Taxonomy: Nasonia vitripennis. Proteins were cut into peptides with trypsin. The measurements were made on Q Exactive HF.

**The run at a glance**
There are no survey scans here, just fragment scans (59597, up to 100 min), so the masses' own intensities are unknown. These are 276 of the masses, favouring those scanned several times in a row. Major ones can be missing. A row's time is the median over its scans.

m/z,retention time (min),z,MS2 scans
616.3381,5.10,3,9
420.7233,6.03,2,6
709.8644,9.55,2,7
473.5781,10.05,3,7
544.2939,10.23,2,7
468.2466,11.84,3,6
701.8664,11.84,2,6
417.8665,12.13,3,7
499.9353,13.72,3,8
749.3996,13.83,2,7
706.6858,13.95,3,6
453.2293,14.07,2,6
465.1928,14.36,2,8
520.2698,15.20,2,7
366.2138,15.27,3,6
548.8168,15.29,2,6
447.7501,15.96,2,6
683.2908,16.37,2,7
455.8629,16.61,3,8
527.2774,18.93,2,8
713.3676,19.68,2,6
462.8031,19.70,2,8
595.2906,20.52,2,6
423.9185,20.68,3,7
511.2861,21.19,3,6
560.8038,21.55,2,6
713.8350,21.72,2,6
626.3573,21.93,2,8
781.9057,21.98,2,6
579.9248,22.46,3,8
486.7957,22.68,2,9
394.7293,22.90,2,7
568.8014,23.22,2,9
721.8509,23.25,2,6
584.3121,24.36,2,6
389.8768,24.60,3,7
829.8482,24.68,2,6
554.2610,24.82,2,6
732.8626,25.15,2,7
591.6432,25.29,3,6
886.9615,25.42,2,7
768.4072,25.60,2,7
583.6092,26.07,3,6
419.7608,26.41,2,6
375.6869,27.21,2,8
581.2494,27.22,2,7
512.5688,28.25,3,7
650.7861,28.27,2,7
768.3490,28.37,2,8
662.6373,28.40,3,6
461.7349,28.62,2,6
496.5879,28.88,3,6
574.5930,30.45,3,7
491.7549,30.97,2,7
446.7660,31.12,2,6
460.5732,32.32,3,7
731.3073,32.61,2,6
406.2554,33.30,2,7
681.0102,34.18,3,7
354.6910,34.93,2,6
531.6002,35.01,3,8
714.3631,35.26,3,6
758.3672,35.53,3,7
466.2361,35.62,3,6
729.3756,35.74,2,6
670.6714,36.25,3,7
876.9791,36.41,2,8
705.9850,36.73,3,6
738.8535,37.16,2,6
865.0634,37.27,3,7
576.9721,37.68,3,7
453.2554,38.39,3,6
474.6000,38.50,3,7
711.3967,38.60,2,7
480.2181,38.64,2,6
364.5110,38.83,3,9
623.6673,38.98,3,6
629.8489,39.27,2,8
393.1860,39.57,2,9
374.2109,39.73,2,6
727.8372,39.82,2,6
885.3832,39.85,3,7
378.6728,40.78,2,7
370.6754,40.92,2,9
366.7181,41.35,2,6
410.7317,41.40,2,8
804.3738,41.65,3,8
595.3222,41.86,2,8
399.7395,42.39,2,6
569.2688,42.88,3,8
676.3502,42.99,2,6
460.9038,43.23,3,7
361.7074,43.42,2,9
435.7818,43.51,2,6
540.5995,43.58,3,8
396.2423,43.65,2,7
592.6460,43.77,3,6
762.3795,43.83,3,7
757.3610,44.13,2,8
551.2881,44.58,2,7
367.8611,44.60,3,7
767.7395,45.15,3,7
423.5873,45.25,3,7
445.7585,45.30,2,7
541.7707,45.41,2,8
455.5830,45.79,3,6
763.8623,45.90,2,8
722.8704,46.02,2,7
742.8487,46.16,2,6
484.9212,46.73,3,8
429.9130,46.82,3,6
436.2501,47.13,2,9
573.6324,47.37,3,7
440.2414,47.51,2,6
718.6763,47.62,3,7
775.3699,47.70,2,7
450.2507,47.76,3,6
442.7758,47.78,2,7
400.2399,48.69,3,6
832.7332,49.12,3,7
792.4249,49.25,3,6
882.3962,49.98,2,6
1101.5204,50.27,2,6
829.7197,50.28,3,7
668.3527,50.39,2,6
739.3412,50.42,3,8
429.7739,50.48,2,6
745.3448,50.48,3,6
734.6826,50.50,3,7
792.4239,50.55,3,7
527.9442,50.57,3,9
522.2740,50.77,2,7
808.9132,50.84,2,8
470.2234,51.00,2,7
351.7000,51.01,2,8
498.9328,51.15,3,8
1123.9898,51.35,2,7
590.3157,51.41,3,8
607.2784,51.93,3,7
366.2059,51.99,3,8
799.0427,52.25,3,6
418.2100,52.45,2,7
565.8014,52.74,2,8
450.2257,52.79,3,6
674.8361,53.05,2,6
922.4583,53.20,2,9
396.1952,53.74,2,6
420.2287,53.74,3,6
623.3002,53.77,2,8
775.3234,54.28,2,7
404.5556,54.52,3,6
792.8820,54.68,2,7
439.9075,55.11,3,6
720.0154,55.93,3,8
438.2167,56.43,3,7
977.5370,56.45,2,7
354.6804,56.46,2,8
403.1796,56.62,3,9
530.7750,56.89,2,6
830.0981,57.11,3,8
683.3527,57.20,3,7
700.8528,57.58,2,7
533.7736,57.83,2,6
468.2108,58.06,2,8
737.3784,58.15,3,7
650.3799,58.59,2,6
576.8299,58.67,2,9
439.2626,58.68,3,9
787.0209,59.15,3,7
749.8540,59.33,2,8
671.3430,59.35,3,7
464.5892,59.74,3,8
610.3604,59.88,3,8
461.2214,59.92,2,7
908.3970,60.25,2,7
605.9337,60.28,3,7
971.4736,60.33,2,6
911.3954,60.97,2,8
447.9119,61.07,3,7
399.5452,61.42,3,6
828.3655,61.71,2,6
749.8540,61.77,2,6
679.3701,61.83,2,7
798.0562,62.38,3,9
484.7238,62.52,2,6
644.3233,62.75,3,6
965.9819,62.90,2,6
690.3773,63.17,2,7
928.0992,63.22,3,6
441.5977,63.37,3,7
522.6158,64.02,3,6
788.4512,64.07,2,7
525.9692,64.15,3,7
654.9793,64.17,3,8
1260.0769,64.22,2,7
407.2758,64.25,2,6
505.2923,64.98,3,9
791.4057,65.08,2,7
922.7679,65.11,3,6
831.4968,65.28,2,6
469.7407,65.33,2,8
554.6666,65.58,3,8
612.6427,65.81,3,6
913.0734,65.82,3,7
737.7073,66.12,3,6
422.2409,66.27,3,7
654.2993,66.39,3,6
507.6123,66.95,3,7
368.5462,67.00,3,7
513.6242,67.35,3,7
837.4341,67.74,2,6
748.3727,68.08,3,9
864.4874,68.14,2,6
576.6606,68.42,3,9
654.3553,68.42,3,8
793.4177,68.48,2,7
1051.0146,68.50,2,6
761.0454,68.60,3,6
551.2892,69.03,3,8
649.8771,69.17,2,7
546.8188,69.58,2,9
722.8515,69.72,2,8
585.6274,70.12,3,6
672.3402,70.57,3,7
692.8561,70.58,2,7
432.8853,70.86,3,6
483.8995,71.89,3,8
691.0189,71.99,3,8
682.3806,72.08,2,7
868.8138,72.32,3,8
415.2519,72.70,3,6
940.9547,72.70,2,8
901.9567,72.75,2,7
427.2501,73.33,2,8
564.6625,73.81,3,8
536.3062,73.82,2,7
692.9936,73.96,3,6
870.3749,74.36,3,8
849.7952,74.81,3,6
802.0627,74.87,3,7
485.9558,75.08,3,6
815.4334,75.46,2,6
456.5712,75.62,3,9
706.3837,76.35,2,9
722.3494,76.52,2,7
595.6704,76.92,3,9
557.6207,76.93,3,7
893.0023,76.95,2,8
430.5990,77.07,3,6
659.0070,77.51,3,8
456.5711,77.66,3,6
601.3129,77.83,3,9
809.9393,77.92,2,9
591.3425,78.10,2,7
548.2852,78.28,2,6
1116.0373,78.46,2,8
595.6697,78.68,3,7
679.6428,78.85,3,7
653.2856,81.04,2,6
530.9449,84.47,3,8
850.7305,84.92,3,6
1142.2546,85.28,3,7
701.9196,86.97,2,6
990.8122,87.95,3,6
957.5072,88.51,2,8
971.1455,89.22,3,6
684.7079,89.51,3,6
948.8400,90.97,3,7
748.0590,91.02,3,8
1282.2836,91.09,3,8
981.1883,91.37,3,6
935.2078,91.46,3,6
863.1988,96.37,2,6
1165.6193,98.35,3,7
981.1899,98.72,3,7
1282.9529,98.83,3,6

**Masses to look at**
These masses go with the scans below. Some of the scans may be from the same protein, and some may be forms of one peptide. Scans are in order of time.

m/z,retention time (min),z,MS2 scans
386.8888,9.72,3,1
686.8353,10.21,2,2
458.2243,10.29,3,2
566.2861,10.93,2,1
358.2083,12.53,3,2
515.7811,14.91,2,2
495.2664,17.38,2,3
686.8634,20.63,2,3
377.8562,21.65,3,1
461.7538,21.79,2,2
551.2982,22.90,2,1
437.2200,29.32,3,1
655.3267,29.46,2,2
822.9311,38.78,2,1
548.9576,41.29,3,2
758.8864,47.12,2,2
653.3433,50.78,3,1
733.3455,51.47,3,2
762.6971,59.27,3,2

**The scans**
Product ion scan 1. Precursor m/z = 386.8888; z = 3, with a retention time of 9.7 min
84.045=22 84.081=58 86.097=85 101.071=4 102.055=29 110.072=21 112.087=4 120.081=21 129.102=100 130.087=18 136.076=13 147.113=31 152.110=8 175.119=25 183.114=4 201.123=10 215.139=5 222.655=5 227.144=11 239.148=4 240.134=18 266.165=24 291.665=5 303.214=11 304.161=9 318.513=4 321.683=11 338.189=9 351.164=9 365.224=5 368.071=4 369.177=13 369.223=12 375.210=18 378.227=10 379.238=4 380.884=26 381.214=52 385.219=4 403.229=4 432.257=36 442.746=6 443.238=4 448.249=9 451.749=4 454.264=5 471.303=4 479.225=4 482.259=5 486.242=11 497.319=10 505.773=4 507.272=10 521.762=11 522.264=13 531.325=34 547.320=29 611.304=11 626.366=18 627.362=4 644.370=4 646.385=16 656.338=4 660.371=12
Peak assignments:
imm. E-18: 84.05
imm. K-17: 84.08
imm. L/I: 86.10
a1: 101.07
imm. E: 102.06
imm. R-17: 112.09
b2-18^2: 120.08
y1-18: 129.10
y1-17: 130.09
y1: 147.11
y2^2: 152.11
b2-18: 239.15
b2-17: 240.13
y4^2: 266.17
y2: 303.21
y5-18^2: 321.68
b3-17: 369.18
y6-18^2: 378.23
p-18^3: 380.88
p-17^3: 381.21
internal-VER: 385.22
y3: 432.26
y7-18^2: 442.75
y7-17^2: 443.24
y7^2: 451.75
b4-17: 482.26
y4: 531.33
b5-17: 611.30
y5: 660.37
Possible identities:
  QKELEVERK, probability 0.99
Protein: Eukaryotic translation initiation factor 3 subunit A (100116055, A0A7M7GFH7)

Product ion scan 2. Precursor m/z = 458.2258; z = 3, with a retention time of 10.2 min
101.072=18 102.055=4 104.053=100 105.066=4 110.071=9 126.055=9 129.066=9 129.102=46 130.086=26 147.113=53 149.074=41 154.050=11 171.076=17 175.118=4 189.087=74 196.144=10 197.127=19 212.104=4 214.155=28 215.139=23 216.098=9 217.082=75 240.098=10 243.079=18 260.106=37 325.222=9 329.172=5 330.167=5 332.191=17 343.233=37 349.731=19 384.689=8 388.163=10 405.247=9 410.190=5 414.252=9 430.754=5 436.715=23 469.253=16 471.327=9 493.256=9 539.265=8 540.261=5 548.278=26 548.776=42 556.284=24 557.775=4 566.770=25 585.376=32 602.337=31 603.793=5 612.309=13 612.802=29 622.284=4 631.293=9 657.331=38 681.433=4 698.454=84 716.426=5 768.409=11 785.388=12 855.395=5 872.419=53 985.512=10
Peak assignments:
imm. Q: 101.07
imm. M: 104.05
imm. H: 110.07
y1-18: 129.10
y1-17: 130.09
y1: 147.11
internal-TS-18: 171.08
internal-TS: 189.09
internal-SQ: 216.10
b2-17: 243.08
b2: 260.11
y6^2: 329.17
y3: 332.19
y7-17^2: 384.69
b3: 388.16
y8^2: 436.72
y4: 469.25
y9^2: 493.26
y10-18^2: 548.28
y10-17^2: 548.78
y5: 556.28
y11-18^2: 612.31
y11-17^2: 612.80
y6: 657.33
y7: 785.39
y8-17: 855.40
y8: 872.42
y9: 985.51
Possible identities:
  MQQISQTSHGQK, probability 0.99
Protein: Eukaryotic translation initiation factor 3 subunit A (100116055, A0A7M7GFH7)

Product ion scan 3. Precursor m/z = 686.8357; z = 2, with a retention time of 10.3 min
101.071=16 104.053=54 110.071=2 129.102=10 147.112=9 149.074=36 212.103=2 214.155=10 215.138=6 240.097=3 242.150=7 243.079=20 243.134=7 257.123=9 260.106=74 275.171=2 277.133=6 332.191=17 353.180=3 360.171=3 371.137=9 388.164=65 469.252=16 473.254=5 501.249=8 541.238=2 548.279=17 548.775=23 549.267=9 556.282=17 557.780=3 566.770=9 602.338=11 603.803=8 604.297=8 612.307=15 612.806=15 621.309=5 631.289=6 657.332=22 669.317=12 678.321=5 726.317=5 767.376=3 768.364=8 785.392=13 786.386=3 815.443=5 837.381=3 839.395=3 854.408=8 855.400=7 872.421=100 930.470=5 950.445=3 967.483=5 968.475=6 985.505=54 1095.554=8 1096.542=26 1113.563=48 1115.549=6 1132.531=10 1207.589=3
The same neutral mass as scan 2, at another charge and at about the same time. Shared peaks include that scan's y1, y3, y4, y5, y6, y7, y8 and y9.
Peak assignments:
imm. Q: 101.07
imm. M: 104.05
imm. H: 110.07
y1-18: 129.10
y1: 147.11
internal-QI-28: 214.16
internal-QI: 242.15
b2-17: 243.08
internal-QQ: 257.12
b2: 260.11
y2: 275.17
y3: 332.19
a3: 360.17
b3-17: 371.14
b3: 388.16
y4: 469.25
a4: 473.25
b4: 501.25
b10-17^2: 541.24
y10-18^2: 548.28
y10-17^2: 548.78
y5: 556.28
y11-18^2: 612.31
y11-17^2: 612.81
y11^2: 621.31
y6: 657.33
p-17^2: 678.32
y7-18: 767.38
y7-17: 768.36
y7: 785.39
y8-18: 854.41
y8-17: 855.40
y8: 872.42
y9-17: 968.48
y9: 985.51
y10-18: 1095.55
y10-17: 1096.54
y10: 1113.56
Possible identities:
  MQQISQTSHGQK, probability 0.99
Protein: Eukaryotic translation initiation factor 3 subunit A (100116055, A0A7M7GFH7)

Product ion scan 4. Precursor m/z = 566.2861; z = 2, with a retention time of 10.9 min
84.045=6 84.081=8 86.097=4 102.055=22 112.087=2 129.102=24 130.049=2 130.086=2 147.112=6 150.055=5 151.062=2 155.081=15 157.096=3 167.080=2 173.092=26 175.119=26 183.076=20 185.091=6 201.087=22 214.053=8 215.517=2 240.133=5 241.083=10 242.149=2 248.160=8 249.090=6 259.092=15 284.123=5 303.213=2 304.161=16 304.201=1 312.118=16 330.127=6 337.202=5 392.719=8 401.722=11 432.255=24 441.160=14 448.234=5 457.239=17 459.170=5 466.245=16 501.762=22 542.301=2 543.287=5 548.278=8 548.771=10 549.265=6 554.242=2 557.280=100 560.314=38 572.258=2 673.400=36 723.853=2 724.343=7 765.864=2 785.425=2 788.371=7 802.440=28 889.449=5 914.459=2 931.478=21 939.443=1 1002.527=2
Peak assignments:
imm. E-18: 84.05
imm. K-17: 84.08
imm. L/I: 86.10
a1: 102.06
imm. R-17: 112.09
a2: 173.09
y1: 175.12
b2-18: 183.08
b2: 201.09
internal-EE-18: 241.08
internal-LQ: 242.15
internal-EE: 259.09
y2: 304.16
b3-18: 312.12
b3: 330.13
y5^2: 337.20
y6-18^2: 392.72
y6^2: 401.72
y3: 432.26
b4-18: 441.16
y7-18^2: 457.24
b4: 459.17
y7^2: 466.25
y8^2: 501.76
y4-18: 542.30
y4-17: 543.29
b5-18: 554.24
p-18^2: 557.28
y4: 560.31
b5: 572.26
y5: 673.40
y6-17: 785.43
y6: 802.44
y7-17: 914.46
y7: 931.48
b8-18: 939.44
y8: 1002.53
Possible identities:
  EAEELQKER, probability 0.99
Protein: Eukaryotic translation initiation factor 3 subunit A (100116055, A0A7M7GFH7)

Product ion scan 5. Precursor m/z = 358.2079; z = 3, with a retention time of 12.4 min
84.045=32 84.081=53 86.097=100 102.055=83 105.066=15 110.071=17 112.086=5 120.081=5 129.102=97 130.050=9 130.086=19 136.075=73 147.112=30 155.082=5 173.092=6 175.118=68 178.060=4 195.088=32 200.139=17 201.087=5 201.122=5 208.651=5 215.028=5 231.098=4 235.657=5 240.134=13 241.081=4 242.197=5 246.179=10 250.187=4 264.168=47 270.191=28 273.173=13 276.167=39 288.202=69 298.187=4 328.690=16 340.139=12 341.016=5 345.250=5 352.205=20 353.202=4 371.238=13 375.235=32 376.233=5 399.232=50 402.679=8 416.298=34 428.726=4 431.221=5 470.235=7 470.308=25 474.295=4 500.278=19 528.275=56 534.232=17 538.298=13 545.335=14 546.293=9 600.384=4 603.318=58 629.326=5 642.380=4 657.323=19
Peak assignments:
imm. E-18: 84.05
imm. K-17: 84.08
imm. L/I: 86.10
imm. E: 102.06
imm. R-17: 112.09
y1: 175.12
y3-17^2: 200.14
y3^2: 208.65
a2: 242.20
y4-18^2: 264.17
b2: 270.19
y4^2: 273.17
y2: 288.20
y5-18^2: 328.69
p-18^3: 352.21
a3: 371.24
b3: 399.23
y3: 416.30
a4: 500.28
b4: 528.28
y4: 545.34
a5: 629.33
b5: 657.32
Possible identities:
  RLEEEKIR, probability 0.99
Protein: Eukaryotic translation initiation factor 3 subunit A (100116055, A0A7M7GFH7)

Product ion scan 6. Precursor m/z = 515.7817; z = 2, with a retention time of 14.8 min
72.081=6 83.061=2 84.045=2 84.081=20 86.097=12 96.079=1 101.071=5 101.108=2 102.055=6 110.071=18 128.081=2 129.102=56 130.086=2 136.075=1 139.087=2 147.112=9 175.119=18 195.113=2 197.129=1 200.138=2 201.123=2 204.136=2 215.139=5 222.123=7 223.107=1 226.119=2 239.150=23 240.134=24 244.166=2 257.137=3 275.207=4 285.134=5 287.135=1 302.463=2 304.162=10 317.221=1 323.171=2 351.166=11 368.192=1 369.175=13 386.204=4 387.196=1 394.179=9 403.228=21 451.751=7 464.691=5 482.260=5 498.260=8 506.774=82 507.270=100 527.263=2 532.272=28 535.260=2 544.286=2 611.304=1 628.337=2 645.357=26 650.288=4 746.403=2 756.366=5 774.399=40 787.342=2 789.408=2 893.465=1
Compared with scan 1, this peptide measures about 128.10 Da lighter. Moved by the same mass: scan 1's y2 to 175.12 (y1 here), y3 to 304.16 (y2 here), y4 to 403.23 (y3 here), y5 to 532.27 (y4 here).
Peak assignments:
imm. V: 72.08
imm. E-18: 84.05
imm. K-17: 84.08
imm. L/I: 86.10
a1: 101.07
imm. K: 101.11
imm. E: 102.06
y1: 175.12
b2-18: 239.15
b2-17: 240.13
y2-17: 287.14
y2: 304.16
b3-18: 368.19
b3-17: 369.18
b3: 386.20
y3: 403.23
y7^2: 451.75
b4-17: 482.26
p-18^2: 506.77
p-17^2: 507.27
y4: 532.27
b5-17: 611.30
b5: 628.34
y5: 645.36
y6: 774.40
Possible identities:
  QKELEVER, probability 0.99
Protein: Eukaryotic translation initiation factor 3 subunit A (100116055, A0A7M7GFH7)

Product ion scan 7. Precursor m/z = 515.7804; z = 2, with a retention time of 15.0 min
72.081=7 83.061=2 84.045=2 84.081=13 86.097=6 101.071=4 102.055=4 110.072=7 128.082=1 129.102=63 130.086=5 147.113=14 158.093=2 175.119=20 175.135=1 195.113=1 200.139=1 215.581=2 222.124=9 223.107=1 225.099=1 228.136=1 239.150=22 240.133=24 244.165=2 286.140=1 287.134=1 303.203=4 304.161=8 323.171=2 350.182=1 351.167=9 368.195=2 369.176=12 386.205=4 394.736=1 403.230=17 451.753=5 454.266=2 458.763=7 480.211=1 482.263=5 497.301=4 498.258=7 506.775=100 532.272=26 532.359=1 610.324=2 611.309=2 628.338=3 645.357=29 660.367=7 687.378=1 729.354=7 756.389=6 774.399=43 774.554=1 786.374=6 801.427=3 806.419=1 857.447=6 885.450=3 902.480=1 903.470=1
Same precursor as scan 6 and at about the same time. The peaks in common include that scan's b3, y1, y2, y3, y4, y5, y6 and y7^2.
Peak assignments:
imm. V: 72.08
imm. E-18: 84.05
imm. K-17: 84.08
imm. L/I: 86.10
a1: 101.07
imm. E: 102.06
y1-17: 158.09
y1: 175.12
b2-18: 239.15
b2-17: 240.13
y2-17: 287.13
y2: 304.16
b3-18: 368.20
b3-17: 369.18
b3: 386.21
y3: 403.23
y7^2: 451.75
b4-17: 482.26
p-18^2: 506.78
y4: 532.27
b5-18: 610.32
b5-17: 611.31
y5: 645.36
y6-18: 756.39
y6: 774.40
Possible identities:
  QKELEVER, probability 0.99
Protein: Eukaryotic translation initiation factor 3 subunit A (100116055, A0A7M7GFH7)

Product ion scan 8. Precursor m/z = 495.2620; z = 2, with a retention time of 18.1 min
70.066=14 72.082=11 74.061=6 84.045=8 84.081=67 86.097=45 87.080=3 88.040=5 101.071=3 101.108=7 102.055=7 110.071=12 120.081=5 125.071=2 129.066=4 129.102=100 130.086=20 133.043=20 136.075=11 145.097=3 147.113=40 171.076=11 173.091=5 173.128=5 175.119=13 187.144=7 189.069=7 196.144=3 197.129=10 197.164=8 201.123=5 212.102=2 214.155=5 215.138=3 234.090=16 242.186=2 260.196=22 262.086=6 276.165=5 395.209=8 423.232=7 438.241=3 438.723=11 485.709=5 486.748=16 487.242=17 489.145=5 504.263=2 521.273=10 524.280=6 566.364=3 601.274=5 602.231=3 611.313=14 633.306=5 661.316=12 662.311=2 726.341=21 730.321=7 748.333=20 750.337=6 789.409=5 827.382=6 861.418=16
Peak assignments:
imm. E-18: 84.05
imm. K-17: 84.08
imm. L/I: 86.10
imm. D: 88.04
a1: 101.11
imm. E: 102.06
y1-18: 129.10
y1-17: 130.09
y1: 147.11
b2: 242.19
y2: 260.20
p-17^2: 486.75
y4-17: 487.24
internal-DEDE: 489.15
y4: 504.26
b5: 601.27
y5: 633.31
b6: 730.32
y6: 748.33
y7: 861.42
Possible identities:
  KLDEDEIK, probability 0.99
Protein: Eukaryotic translation initiation factor 3 subunit A (100116055, A0A7M7GFH7)
Apparently also in the isolation window: C(cam)TDSTFTR (2+, m/z 494.21): y1 175.12, b2 262.09, y2 276.17, y3 423.23, y4 524.28, y5 611.31, y6 726.34, y7 827.38

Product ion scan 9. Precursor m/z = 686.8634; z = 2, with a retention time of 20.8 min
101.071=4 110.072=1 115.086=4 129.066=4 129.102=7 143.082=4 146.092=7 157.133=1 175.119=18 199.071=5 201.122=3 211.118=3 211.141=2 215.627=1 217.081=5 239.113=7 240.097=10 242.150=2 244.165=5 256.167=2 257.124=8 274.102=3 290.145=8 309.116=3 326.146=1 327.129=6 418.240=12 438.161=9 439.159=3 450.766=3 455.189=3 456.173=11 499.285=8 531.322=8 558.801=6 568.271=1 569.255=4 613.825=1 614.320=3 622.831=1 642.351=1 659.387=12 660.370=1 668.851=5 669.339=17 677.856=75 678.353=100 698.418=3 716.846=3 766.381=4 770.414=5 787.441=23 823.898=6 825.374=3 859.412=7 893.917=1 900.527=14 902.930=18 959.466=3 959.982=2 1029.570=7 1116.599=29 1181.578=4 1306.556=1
Peak assignments:
a1: 101.07
y1: 175.12
internal-SE-18: 199.07
internal-SE: 217.08
b2-18: 239.11
b2-17: 240.10
internal-IQ: 242.15
b2: 257.12
y2: 290.15
b3-18: 326.15
b3-17: 327.13
y3: 418.24
y7^2: 450.77
b4-18: 455.19
b4-17: 456.17
y4: 531.32
y9^2: 558.80
b5-18: 568.27
b5-17: 569.26
y10-18^2: 613.83
y10-17^2: 614.32
y10^2: 622.83
y5-17: 642.35
y5: 659.39
p-18^2: 677.86
p-17^2: 678.35
y6-17: 770.41
y6: 787.44
b7-17: 825.37
y7: 900.53
y8: 1029.57
y9: 1116.60
b10-17: 1181.58
Possible identities:
  QQSEIQQIKDR, probability 0.99
Protein: Eukaryotic translation initiation factor 3 subunit A (100116055, A0A7M7GFH7)

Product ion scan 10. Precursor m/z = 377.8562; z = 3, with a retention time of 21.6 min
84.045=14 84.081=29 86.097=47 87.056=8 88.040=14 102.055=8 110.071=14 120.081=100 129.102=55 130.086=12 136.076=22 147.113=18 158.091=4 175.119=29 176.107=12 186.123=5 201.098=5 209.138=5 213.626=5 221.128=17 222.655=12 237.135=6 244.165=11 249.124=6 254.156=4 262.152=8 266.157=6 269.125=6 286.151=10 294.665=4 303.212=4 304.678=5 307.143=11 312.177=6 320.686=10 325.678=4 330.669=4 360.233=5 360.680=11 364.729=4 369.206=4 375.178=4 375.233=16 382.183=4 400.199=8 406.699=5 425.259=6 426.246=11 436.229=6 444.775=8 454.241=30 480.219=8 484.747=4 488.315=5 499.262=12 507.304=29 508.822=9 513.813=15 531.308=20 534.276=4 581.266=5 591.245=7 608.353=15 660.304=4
Peak assignments:
imm. E-18: 84.05
a1: 102.06
y1-17: 158.09
y1: 175.12
b2-17: 269.13
b2: 286.15
y6^2: 375.18
a4: 426.25
b4-18: 436.23
b4: 454.24
y3: 480.22
y4: 581.27
y5-18: 660.30
Possible identities:
  ERPAPTSW(diox)R, probability 0.40
  other, probability 0.60
Protein: Eukaryotic translation initiation factor 3 subunit A (100116055, A0A7M7GFH7), if the peptide is right

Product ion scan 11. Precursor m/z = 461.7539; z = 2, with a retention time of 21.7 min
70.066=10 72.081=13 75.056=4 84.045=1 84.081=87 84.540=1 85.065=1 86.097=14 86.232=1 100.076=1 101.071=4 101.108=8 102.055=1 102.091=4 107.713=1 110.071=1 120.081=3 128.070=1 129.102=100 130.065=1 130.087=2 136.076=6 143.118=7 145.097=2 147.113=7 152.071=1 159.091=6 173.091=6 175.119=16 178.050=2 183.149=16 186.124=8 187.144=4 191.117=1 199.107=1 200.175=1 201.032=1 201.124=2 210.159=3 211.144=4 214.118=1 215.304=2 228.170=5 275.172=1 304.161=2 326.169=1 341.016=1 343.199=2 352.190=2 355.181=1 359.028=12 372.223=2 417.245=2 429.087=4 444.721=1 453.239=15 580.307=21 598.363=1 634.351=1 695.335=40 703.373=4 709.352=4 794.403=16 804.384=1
Peak assignments:
imm. V: 72.08
imm. E-18: 84.05
imm. K-17: 84.08
imm. L/I: 86.10
a1: 101.11
imm. E: 102.06
imm. Y: 136.08
y1: 175.12
a2: 200.18
b2-18: 210.16
b2-17: 211.14
b2: 228.17
y2: 304.16
b3-17: 326.17
b3: 343.20
y3: 417.25
p-17^2: 453.24
y4: 580.31
y5: 695.34
y6: 794.40
Possible identities:
  KVDYLER, probability 0.99
Protein: Eukaryotic translation initiation factor 3 subunit A (100116055, A0A7M7GFH7)

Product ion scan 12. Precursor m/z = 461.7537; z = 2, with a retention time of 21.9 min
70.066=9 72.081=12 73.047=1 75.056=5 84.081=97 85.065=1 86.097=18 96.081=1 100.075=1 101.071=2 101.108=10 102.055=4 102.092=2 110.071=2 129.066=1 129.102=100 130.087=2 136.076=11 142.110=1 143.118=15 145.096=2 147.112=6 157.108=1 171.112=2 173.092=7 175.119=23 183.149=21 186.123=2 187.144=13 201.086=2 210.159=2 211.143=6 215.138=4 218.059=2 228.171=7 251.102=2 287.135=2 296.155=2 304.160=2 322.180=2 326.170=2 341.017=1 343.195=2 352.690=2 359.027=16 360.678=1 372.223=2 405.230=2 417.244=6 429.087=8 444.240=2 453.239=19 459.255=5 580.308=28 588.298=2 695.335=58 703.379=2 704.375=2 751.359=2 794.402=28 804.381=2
The same precursor as scan 11 and at about the same time. Recurring here: that scan's b2, b3, y1, y2, y3, y4, y5 and y6.
Peak assignments:
imm. V: 72.08
imm. K-17: 84.08
imm. L/I: 86.10
a1: 101.11
imm. E: 102.06
imm. Y: 136.08
y1-18: 157.11
y1: 175.12
b2-18: 210.16
b2-17: 211.14
b2: 228.17
y2-17: 287.14
y2: 304.16
b3-17: 326.17
b3: 343.20
y3: 417.24
p-17^2: 453.24
y4: 580.31
y5: 695.34
y6: 794.40
Possible identities:
  KVDYLER, probability 0.99
Protein: Eukaryotic translation initiation factor 3 subunit A (100116055, A0A7M7GFH7)

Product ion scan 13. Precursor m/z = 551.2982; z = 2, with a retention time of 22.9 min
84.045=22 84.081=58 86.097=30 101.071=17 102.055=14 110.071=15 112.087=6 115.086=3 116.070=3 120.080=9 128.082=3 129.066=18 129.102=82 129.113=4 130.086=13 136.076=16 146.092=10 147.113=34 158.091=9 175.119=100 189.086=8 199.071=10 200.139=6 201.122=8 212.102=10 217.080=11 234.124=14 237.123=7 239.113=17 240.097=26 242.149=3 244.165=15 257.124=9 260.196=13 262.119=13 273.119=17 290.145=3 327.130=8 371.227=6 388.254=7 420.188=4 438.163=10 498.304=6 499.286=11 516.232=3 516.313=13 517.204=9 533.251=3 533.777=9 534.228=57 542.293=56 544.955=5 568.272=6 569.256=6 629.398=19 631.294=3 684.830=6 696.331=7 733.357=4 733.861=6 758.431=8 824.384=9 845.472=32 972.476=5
Relative to scan 9, the neutral mass is about 271.13 Da lighter. Recurring here: that scan's b2. Moved by the same mass: scan 9's y3 to 147.11 (y1 here), y4 to 260.20 (y2 here), y5 to 388.25 (y3 here), y6 to 516.31 (y4 here), y7 to 629.40 (y5 here).
Peak assignments:
imm. E-18: 84.05
imm. K-17: 84.08
imm. L/I: 86.10
a1: 101.07
imm. E: 102.06
y1-18: 129.10
y1-17: 130.09
y1: 147.11
b2-18: 239.11
b2-17: 240.10
b2: 257.12
y2: 260.20
b3-17: 327.13
y3-17: 371.23
y3: 388.25
y4-18: 498.30
y4-17: 499.29
y4: 516.31
p-18^2: 542.29
b5-18: 568.27
b5-17: 569.26
y5: 629.40
b6-18: 696.33
b7-18: 824.38
y7: 845.47
Possible identities:
  QQSEIQQIK, probability 0.99
Protein: Eukaryotic translation initiation factor 3 subunit A (100116055, A0A7M7GFH7)

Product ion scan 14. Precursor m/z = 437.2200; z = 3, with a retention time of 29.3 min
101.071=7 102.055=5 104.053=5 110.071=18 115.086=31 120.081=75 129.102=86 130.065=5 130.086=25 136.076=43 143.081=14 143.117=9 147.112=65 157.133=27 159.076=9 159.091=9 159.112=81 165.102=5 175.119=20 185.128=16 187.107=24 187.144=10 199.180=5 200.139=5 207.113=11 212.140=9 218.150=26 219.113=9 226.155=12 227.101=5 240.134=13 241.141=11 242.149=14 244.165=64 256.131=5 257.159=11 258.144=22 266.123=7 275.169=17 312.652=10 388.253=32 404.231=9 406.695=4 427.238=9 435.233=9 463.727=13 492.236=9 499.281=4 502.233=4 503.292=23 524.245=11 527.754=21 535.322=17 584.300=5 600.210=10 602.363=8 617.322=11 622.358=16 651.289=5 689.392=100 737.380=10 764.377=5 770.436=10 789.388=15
Peak assignments:
imm. Q: 101.07
imm. E: 102.06
imm. M: 104.05
imm. F: 120.08
y1-18: 129.10
y1-17: 130.09
y1: 147.11
b2-64: 212.14
y2-18: 257.16
y2-17: 258.14
y2: 275.17
y3: 388.25
b4: 502.23
y4: 535.32
y5: 622.36
y6: 737.38
Possible identities:
  M(ox)KPEADSFLQK, probability 0.99
Protein: Eukaryotic translation initiation factor 3 subunit A (100116055, A0A7M7GFH7)

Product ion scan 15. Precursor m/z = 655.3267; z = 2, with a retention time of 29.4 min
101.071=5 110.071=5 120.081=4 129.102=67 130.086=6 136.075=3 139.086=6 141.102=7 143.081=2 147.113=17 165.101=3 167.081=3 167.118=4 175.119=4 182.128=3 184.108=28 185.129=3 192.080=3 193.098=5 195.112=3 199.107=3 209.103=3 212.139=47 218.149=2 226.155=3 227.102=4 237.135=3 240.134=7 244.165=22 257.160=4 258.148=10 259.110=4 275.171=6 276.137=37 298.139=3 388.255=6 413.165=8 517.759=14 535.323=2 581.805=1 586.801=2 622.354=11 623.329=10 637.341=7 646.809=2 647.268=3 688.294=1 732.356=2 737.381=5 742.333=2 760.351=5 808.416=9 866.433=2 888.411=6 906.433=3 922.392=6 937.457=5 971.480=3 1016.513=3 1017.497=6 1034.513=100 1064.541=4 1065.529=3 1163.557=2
The same neutral mass as scan 14, at another charge and at about the same time. Recurring here: that scan's y1, y2, y3, y4, y5 and y6.
Peak assignments:
imm. Q: 101.07
imm. F: 120.08
y1-18: 129.10
y1-17: 130.09
y1: 147.11
internal-PE-28: 199.11
b2-64: 212.14
internal-KP: 226.16
internal-PE: 227.10
y2-18: 257.16
b2-17: 259.11
y2: 275.17
b2: 276.14
internal-PEA: 298.14
y3: 388.26
internal-PEAD: 413.17
y9^2: 517.76
y4: 535.32
y10^2: 581.81
y5: 622.35
p-64^2: 623.33
p-17^2: 646.81
internal-PEADSF: 647.27
b6: 688.29
y6: 737.38
y7: 808.42
b8: 922.39
y8: 937.46
b9-64: 971.48
y9: 1034.51
Possible identities:
  M(ox)KPEADSFLQK, probability 0.99
Protein: Eukaryotic translation initiation factor 3 subunit A (100116055, A0A7M7GFH7)

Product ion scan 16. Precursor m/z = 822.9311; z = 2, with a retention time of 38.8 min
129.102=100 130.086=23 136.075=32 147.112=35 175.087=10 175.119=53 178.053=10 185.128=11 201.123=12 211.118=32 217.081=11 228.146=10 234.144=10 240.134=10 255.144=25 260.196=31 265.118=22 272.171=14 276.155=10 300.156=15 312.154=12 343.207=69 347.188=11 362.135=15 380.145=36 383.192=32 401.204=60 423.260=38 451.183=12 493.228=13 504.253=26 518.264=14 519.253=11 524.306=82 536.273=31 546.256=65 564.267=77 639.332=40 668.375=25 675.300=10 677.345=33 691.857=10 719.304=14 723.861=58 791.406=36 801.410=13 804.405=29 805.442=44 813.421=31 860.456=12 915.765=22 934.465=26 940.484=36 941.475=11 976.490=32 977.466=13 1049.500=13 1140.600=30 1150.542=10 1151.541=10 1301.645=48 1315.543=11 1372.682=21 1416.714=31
Peak assignments:
y1: 175.12
b2-17: 211.12
b2: 228.15
y2-17: 255.14
y2: 272.17
internal-VEA: 300.16
y3: 343.21
b4: 504.25
y6: 668.38
p-18^2: 813.42
y9: 940.48
b9: 976.49
y11: 1140.60
b12: 1301.65
b13: 1372.68
y13: 1416.71
Possible identities:
  ARFESLGSQPVEAPR as its M+1 isotope, probability 0.90
Protein: LIM zinc-binding domain-containing protein (A0A7M7QIR6)
Apparently also in the isolation window: YESLTDPSKLDSC(cam)K (2+, m/z 821.89): y1 147.11, b3 380.15, b4 493.23, y8 934.47, y10 1150.54

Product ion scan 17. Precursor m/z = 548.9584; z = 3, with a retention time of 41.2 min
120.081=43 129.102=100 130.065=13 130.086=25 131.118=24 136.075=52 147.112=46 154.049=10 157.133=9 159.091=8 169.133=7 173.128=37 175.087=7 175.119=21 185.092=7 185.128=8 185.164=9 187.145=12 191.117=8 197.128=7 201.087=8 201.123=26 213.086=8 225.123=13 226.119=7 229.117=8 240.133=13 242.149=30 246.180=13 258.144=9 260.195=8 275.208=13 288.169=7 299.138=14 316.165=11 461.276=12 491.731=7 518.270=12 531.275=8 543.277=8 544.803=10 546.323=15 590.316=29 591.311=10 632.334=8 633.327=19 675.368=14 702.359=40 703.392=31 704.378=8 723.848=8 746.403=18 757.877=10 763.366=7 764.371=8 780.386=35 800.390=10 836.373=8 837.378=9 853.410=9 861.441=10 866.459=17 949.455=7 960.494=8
Peak assignments:
y1-18: 129.10
y1-17: 130.09
y1: 147.11
imm. W: 159.09
b2-17: 225.12
b2: 242.15
y2: 275.21
p-17^3: 543.28
y10^2: 544.80
y5: 546.32
y6: 675.37
y12^2: 702.36
y7: 746.40
y13-17^2: 757.88
b6: 800.39
y9: 960.49
Possible identities:
  LQWEKDVAEAAEKK, probability 0.99
Protein: Eukaryotic translation initiation factor 3 subunit A (100116055, A0A7M7GFH7)

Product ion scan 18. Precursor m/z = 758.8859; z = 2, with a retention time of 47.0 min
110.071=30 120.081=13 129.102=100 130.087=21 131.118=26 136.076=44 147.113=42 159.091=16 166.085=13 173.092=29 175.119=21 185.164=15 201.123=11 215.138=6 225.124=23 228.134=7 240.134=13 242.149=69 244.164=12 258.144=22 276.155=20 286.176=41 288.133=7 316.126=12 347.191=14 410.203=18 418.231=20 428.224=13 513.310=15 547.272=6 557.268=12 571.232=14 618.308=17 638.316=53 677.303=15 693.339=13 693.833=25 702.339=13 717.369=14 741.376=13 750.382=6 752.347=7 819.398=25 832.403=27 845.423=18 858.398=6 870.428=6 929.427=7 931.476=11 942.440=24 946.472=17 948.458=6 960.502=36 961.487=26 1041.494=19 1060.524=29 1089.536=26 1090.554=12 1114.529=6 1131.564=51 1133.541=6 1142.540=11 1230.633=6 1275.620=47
Relative to scan 17, this peptide measures about 128.10 Da lighter. The peaks in common include scan 17's b2 and y1. Moved by the same mass, divided by the ion's charge: scan 17's y5 to 418.23 (y4 here), y6 to 547.27 (y5 here), y7 to 618.31 (y6 here), y9 to 832.40 (y8 here), y12^2 to 638.32 (y11^2 here).
Peak assignments:
y1-18: 129.10
y1-17: 130.09
y1: 147.11
imm. W: 159.09
b2-17: 225.12
b2: 242.15
y2-18: 258.14
y2: 276.16
internal-WE-28: 288.13
internal-WE: 316.13
y3: 347.19
y4: 418.23
b3: 428.22
y5: 547.27
b4: 557.27
y6: 618.31
y11^2: 638.32
y12-18^2: 693.34
y12-17^2: 693.83
y12^2: 702.34
y7: 717.37
p-17^2: 750.38
y8: 832.40
y9: 960.50
y10: 1089.54
y11: 1275.62
Possible identities:
  LQWEKDVAEAAEK, probability 0.99
Protein: Eukaryotic translation initiation factor 3 subunit A (100116055, A0A7M7GFH7)

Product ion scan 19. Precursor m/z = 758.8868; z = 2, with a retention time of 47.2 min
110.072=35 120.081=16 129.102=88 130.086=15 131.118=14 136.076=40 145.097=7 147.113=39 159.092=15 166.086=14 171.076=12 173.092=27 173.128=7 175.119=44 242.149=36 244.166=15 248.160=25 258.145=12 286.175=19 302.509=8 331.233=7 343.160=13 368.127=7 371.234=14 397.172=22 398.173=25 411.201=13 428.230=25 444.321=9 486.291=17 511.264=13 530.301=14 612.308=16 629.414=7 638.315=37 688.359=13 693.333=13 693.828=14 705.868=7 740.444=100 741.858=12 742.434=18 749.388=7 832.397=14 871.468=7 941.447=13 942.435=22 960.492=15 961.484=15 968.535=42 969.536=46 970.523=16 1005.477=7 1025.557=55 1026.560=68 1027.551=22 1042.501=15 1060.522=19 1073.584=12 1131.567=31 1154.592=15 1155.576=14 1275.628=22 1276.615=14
Same precursor as scan 18 and at about the same time. Recurring here: scan 18's b2, b3, y1, y8, y9, y11 and y11^2.
Peak assignments:
y1-18: 129.10
y1-17: 130.09
y1: 147.11
imm. W: 159.09
b2: 242.15
y2-18: 258.15
internal-AEAA: 343.16
b3-17: 411.20
b3: 428.23
b11-18^2: 612.31
y11^2: 638.32
y12-18^2: 693.33
y12-17^2: 693.83
y8: 832.40
y9: 960.49
y11: 1275.63
Possible identities:
  LQWEKDVAEAAEK, probability 0.90
Protein: Eukaryotic translation initiation factor 3 subunit A (100116055, A0A7M7GFH7)

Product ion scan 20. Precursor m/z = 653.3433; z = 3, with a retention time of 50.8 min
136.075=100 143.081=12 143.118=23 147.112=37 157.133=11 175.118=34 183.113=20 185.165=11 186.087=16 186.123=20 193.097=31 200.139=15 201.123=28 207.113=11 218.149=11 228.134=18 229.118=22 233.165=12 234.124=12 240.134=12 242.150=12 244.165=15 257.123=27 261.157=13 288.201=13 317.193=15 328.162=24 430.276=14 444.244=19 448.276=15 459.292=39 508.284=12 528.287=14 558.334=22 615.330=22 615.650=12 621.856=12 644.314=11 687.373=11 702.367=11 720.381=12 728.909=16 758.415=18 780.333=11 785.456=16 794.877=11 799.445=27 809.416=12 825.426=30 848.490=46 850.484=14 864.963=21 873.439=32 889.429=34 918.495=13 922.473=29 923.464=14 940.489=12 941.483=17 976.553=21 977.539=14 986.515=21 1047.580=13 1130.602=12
Peak assignments:
y1: 175.12
a2: 201.12
b2: 229.12
y3: 317.19
y4: 430.28
y5: 558.33
y11^2: 621.86
y6: 687.37
y7: 758.42
y15^2: 864.96
y8: 873.44
y16^2: 922.47
y9: 986.52
Possible identities:
  LDEDEIKKLDAEQIAAR as its M+1 isotope, probability 0.99
Protein: Eukaryotic translation initiation factor 3 subunit A (100116055, A0A7M7GFH7)

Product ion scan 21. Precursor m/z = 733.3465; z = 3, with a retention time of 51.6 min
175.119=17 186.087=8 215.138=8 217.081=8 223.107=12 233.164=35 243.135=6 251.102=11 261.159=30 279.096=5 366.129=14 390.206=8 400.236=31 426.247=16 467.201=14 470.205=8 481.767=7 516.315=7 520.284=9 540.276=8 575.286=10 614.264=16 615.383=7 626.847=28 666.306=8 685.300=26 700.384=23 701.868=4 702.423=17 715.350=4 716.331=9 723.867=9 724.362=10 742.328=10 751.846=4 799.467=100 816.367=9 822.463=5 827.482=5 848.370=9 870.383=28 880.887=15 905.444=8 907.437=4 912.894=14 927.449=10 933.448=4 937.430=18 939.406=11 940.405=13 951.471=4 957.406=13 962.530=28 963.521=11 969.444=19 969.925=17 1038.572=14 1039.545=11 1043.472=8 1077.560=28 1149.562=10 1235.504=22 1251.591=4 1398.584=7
Peak assignments:
internal-GQ: 186.09
internal-SY-28: 223.11
internal-SY: 251.10
internal-YD: 279.10
internal-SYD: 366.13
y7^2: 400.24
b4: 467.20
b9-18^2: 470.21
y8^2: 481.77
y4: 516.32
internal-PSVQQ: 540.28
b5: 614.26
y5: 615.38
b6: 685.30
y6: 702.42
b7: 742.33
y7: 799.47
b8: 870.38
b9-18: 939.41
b9-17: 940.41
b9: 957.41
y8: 962.53
y9: 1077.56
b11: 1235.50
b12: 1398.58
Possible identities:
  NSHQFAGQSYDYPSVQQLK as its M+1 isotope, probability 0.90
Protein: Uncharacterized protein (A0A7M7G0T6)

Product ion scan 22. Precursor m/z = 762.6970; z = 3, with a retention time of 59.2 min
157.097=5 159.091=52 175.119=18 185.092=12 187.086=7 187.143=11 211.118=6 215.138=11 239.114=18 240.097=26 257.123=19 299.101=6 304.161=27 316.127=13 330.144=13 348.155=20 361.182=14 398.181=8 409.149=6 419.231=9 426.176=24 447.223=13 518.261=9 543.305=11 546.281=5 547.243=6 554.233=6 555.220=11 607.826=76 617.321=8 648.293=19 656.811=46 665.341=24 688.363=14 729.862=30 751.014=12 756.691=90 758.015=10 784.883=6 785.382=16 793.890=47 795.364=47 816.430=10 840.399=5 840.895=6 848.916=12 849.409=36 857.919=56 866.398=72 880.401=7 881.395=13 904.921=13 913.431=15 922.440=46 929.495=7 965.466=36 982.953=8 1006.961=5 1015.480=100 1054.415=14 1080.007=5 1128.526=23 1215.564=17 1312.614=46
Peak assignments:
imm. W: 159.09
y1: 175.12
b2-18: 239.11
b2-17: 240.10
b2: 257.12
y2: 304.16
internal-WE: 316.13
b3-17: 426.18
y9^2: 543.31
y4: 546.28
b4-18: 554.23
b4-17: 555.22
y10^2: 607.83
y5: 617.32
y11^2: 665.34
y6: 688.36
y12^2: 729.86
p-18^3: 756.69
y13-18^2: 784.88
y13-17^2: 785.38
y13^2: 793.89
y14-18^2: 848.92
y14-17^2: 849.41
y14^2: 857.92
y15-18^2: 913.43
y15^2: 922.44
y8: 929.50
b16-18^2: 982.95
y16-17^2: 1006.96
y16^2: 1015.48
b8-18: 1054.42
Possible identities:
  QQWEQQEDERIQAAIEER, probability 0.99
Protein: Eukaryotic translation initiation factor 3 subunit A (100116055, A0A7M7GFH7)

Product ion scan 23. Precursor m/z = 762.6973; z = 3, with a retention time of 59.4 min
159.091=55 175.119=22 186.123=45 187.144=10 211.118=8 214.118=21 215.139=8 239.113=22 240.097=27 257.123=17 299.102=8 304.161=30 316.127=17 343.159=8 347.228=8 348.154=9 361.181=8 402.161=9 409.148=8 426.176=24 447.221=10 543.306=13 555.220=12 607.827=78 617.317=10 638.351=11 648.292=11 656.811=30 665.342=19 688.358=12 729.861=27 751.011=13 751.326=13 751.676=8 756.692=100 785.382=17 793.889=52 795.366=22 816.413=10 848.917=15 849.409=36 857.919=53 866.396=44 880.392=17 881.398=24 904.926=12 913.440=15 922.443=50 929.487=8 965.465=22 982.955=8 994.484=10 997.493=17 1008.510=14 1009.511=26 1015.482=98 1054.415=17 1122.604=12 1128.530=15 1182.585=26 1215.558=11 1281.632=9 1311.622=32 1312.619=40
The same precursor as scan 22 and at about the same time. Shared peaks include scan 22's y9^2, y10^2, y11^2, y12^2, y13^2, y14^2, y15^2 and y16^2.
Peak assignments:
imm. W: 159.09
y1: 175.12
b2-18: 239.11
b2-17: 240.10
b2: 257.12
y2: 304.16
internal-WE: 316.13
b3-17: 426.18
y9^2: 543.31
b4-17: 555.22
y10^2: 607.83
y5: 617.32
y11^2: 665.34
y6: 688.36
y12^2: 729.86
p-18^3: 756.69
y13-17^2: 785.38
y13^2: 793.89
y7: 816.41
y14-18^2: 848.92
y14-17^2: 849.41
y14^2: 857.92
y15-18^2: 913.44
y15^2: 922.44
b16-18^2: 982.96
y16^2: 1015.48
b8-18: 1054.42
Possible identities:
  QQWEQQEDERIQAAIEER, probability 0.99
Protein: Eukaryotic translation initiation factor 3 subunit A (100116055, A0A7M7GFH7)

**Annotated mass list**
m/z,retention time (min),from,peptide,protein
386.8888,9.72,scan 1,QKELEVERK,Eukaryotic translation initiation factor 3 subunit A (A0A7M7GFH7)
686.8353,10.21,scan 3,MQQISQTSHGQK,Eukaryotic translation initiation factor 3 subunit A (A0A7M7GFH7)
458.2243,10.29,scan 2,MQQISQTSHGQK,Eukaryotic translation initiation factor 3 subunit A (A0A7M7GFH7)
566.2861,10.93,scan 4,EAEELQKER,Eukaryotic translation initiation factor 3 subunit A (A0A7M7GFH7)
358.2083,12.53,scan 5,RLEEEKIR,Eukaryotic translation initiation factor 3 subunit A (A0A7M7GFH7)
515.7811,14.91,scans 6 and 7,QKELEVER,Eukaryotic translation initiation factor 3 subunit A (A0A7M7GFH7)
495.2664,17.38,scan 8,KLDEDEIK,Eukaryotic translation initiation factor 3 subunit A (A0A7M7GFH7)
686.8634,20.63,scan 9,QQSEIQQIKDR,Eukaryotic translation initiation factor 3 subunit A (A0A7M7GFH7)
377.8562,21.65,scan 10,ERPAPTSW(diox)R (only a guess),"Eukaryotic translation initiation factor 3 subunit A (A0A7M7GFH7), if the peptide is right"
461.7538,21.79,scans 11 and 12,KVDYLER,Eukaryotic translation initiation factor 3 subunit A (A0A7M7GFH7)
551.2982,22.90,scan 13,QQSEIQQIK,Eukaryotic translation initiation factor 3 subunit A (A0A7M7GFH7)
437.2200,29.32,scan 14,M(ox)KPEADSFLQK,Eukaryotic translation initiation factor 3 subunit A (A0A7M7GFH7)
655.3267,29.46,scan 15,M(ox)KPEADSFLQK,Eukaryotic translation initiation factor 3 subunit A (A0A7M7GFH7)
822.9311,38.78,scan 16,ARFESLGSQPVEAPR as its M+1 isotope,LIM zinc-binding domain-containing protein (A0A7M7QIR6)
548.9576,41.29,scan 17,LQWEKDVAEAAEKK,Eukaryotic translation initiation factor 3 subunit A (A0A7M7GFH7)
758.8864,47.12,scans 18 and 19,LQWEKDVAEAAEK,Eukaryotic translation initiation factor 3 subunit A (A0A7M7GFH7)
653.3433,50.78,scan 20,LDEDEIKKLDAEQIAAR as its M+1 isotope,Eukaryotic translation initiation factor 3 subunit A (A0A7M7GFH7)
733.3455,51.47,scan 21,NSHQFAGQSYDYPSVQQLK as its M+1 isotope,Uncharacterized protein (A0A7M7G0T6)
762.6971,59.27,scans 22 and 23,QQWEQQEDERIQAAIEER,Eukaryotic translation initiation factor 3 subunit A (A0A7M7GFH7)

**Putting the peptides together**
- Scans 1, 2, 3, 4, 5, 6, 7, 8, 9, 11, 12, 13, 14, 15, 17, 18, 19, 20, 22 and 23: 14 peptides of Eukaryotic translation initiation factor 3 subunit A (100116055, A0A7M7GFH7). These scans cover residues 624-634, 640-651, 655-681, 694-700, 723-740, 753-763, 804-817, 840-847 and 871-879 of its 1083 residues. Scan 10 may belong here too.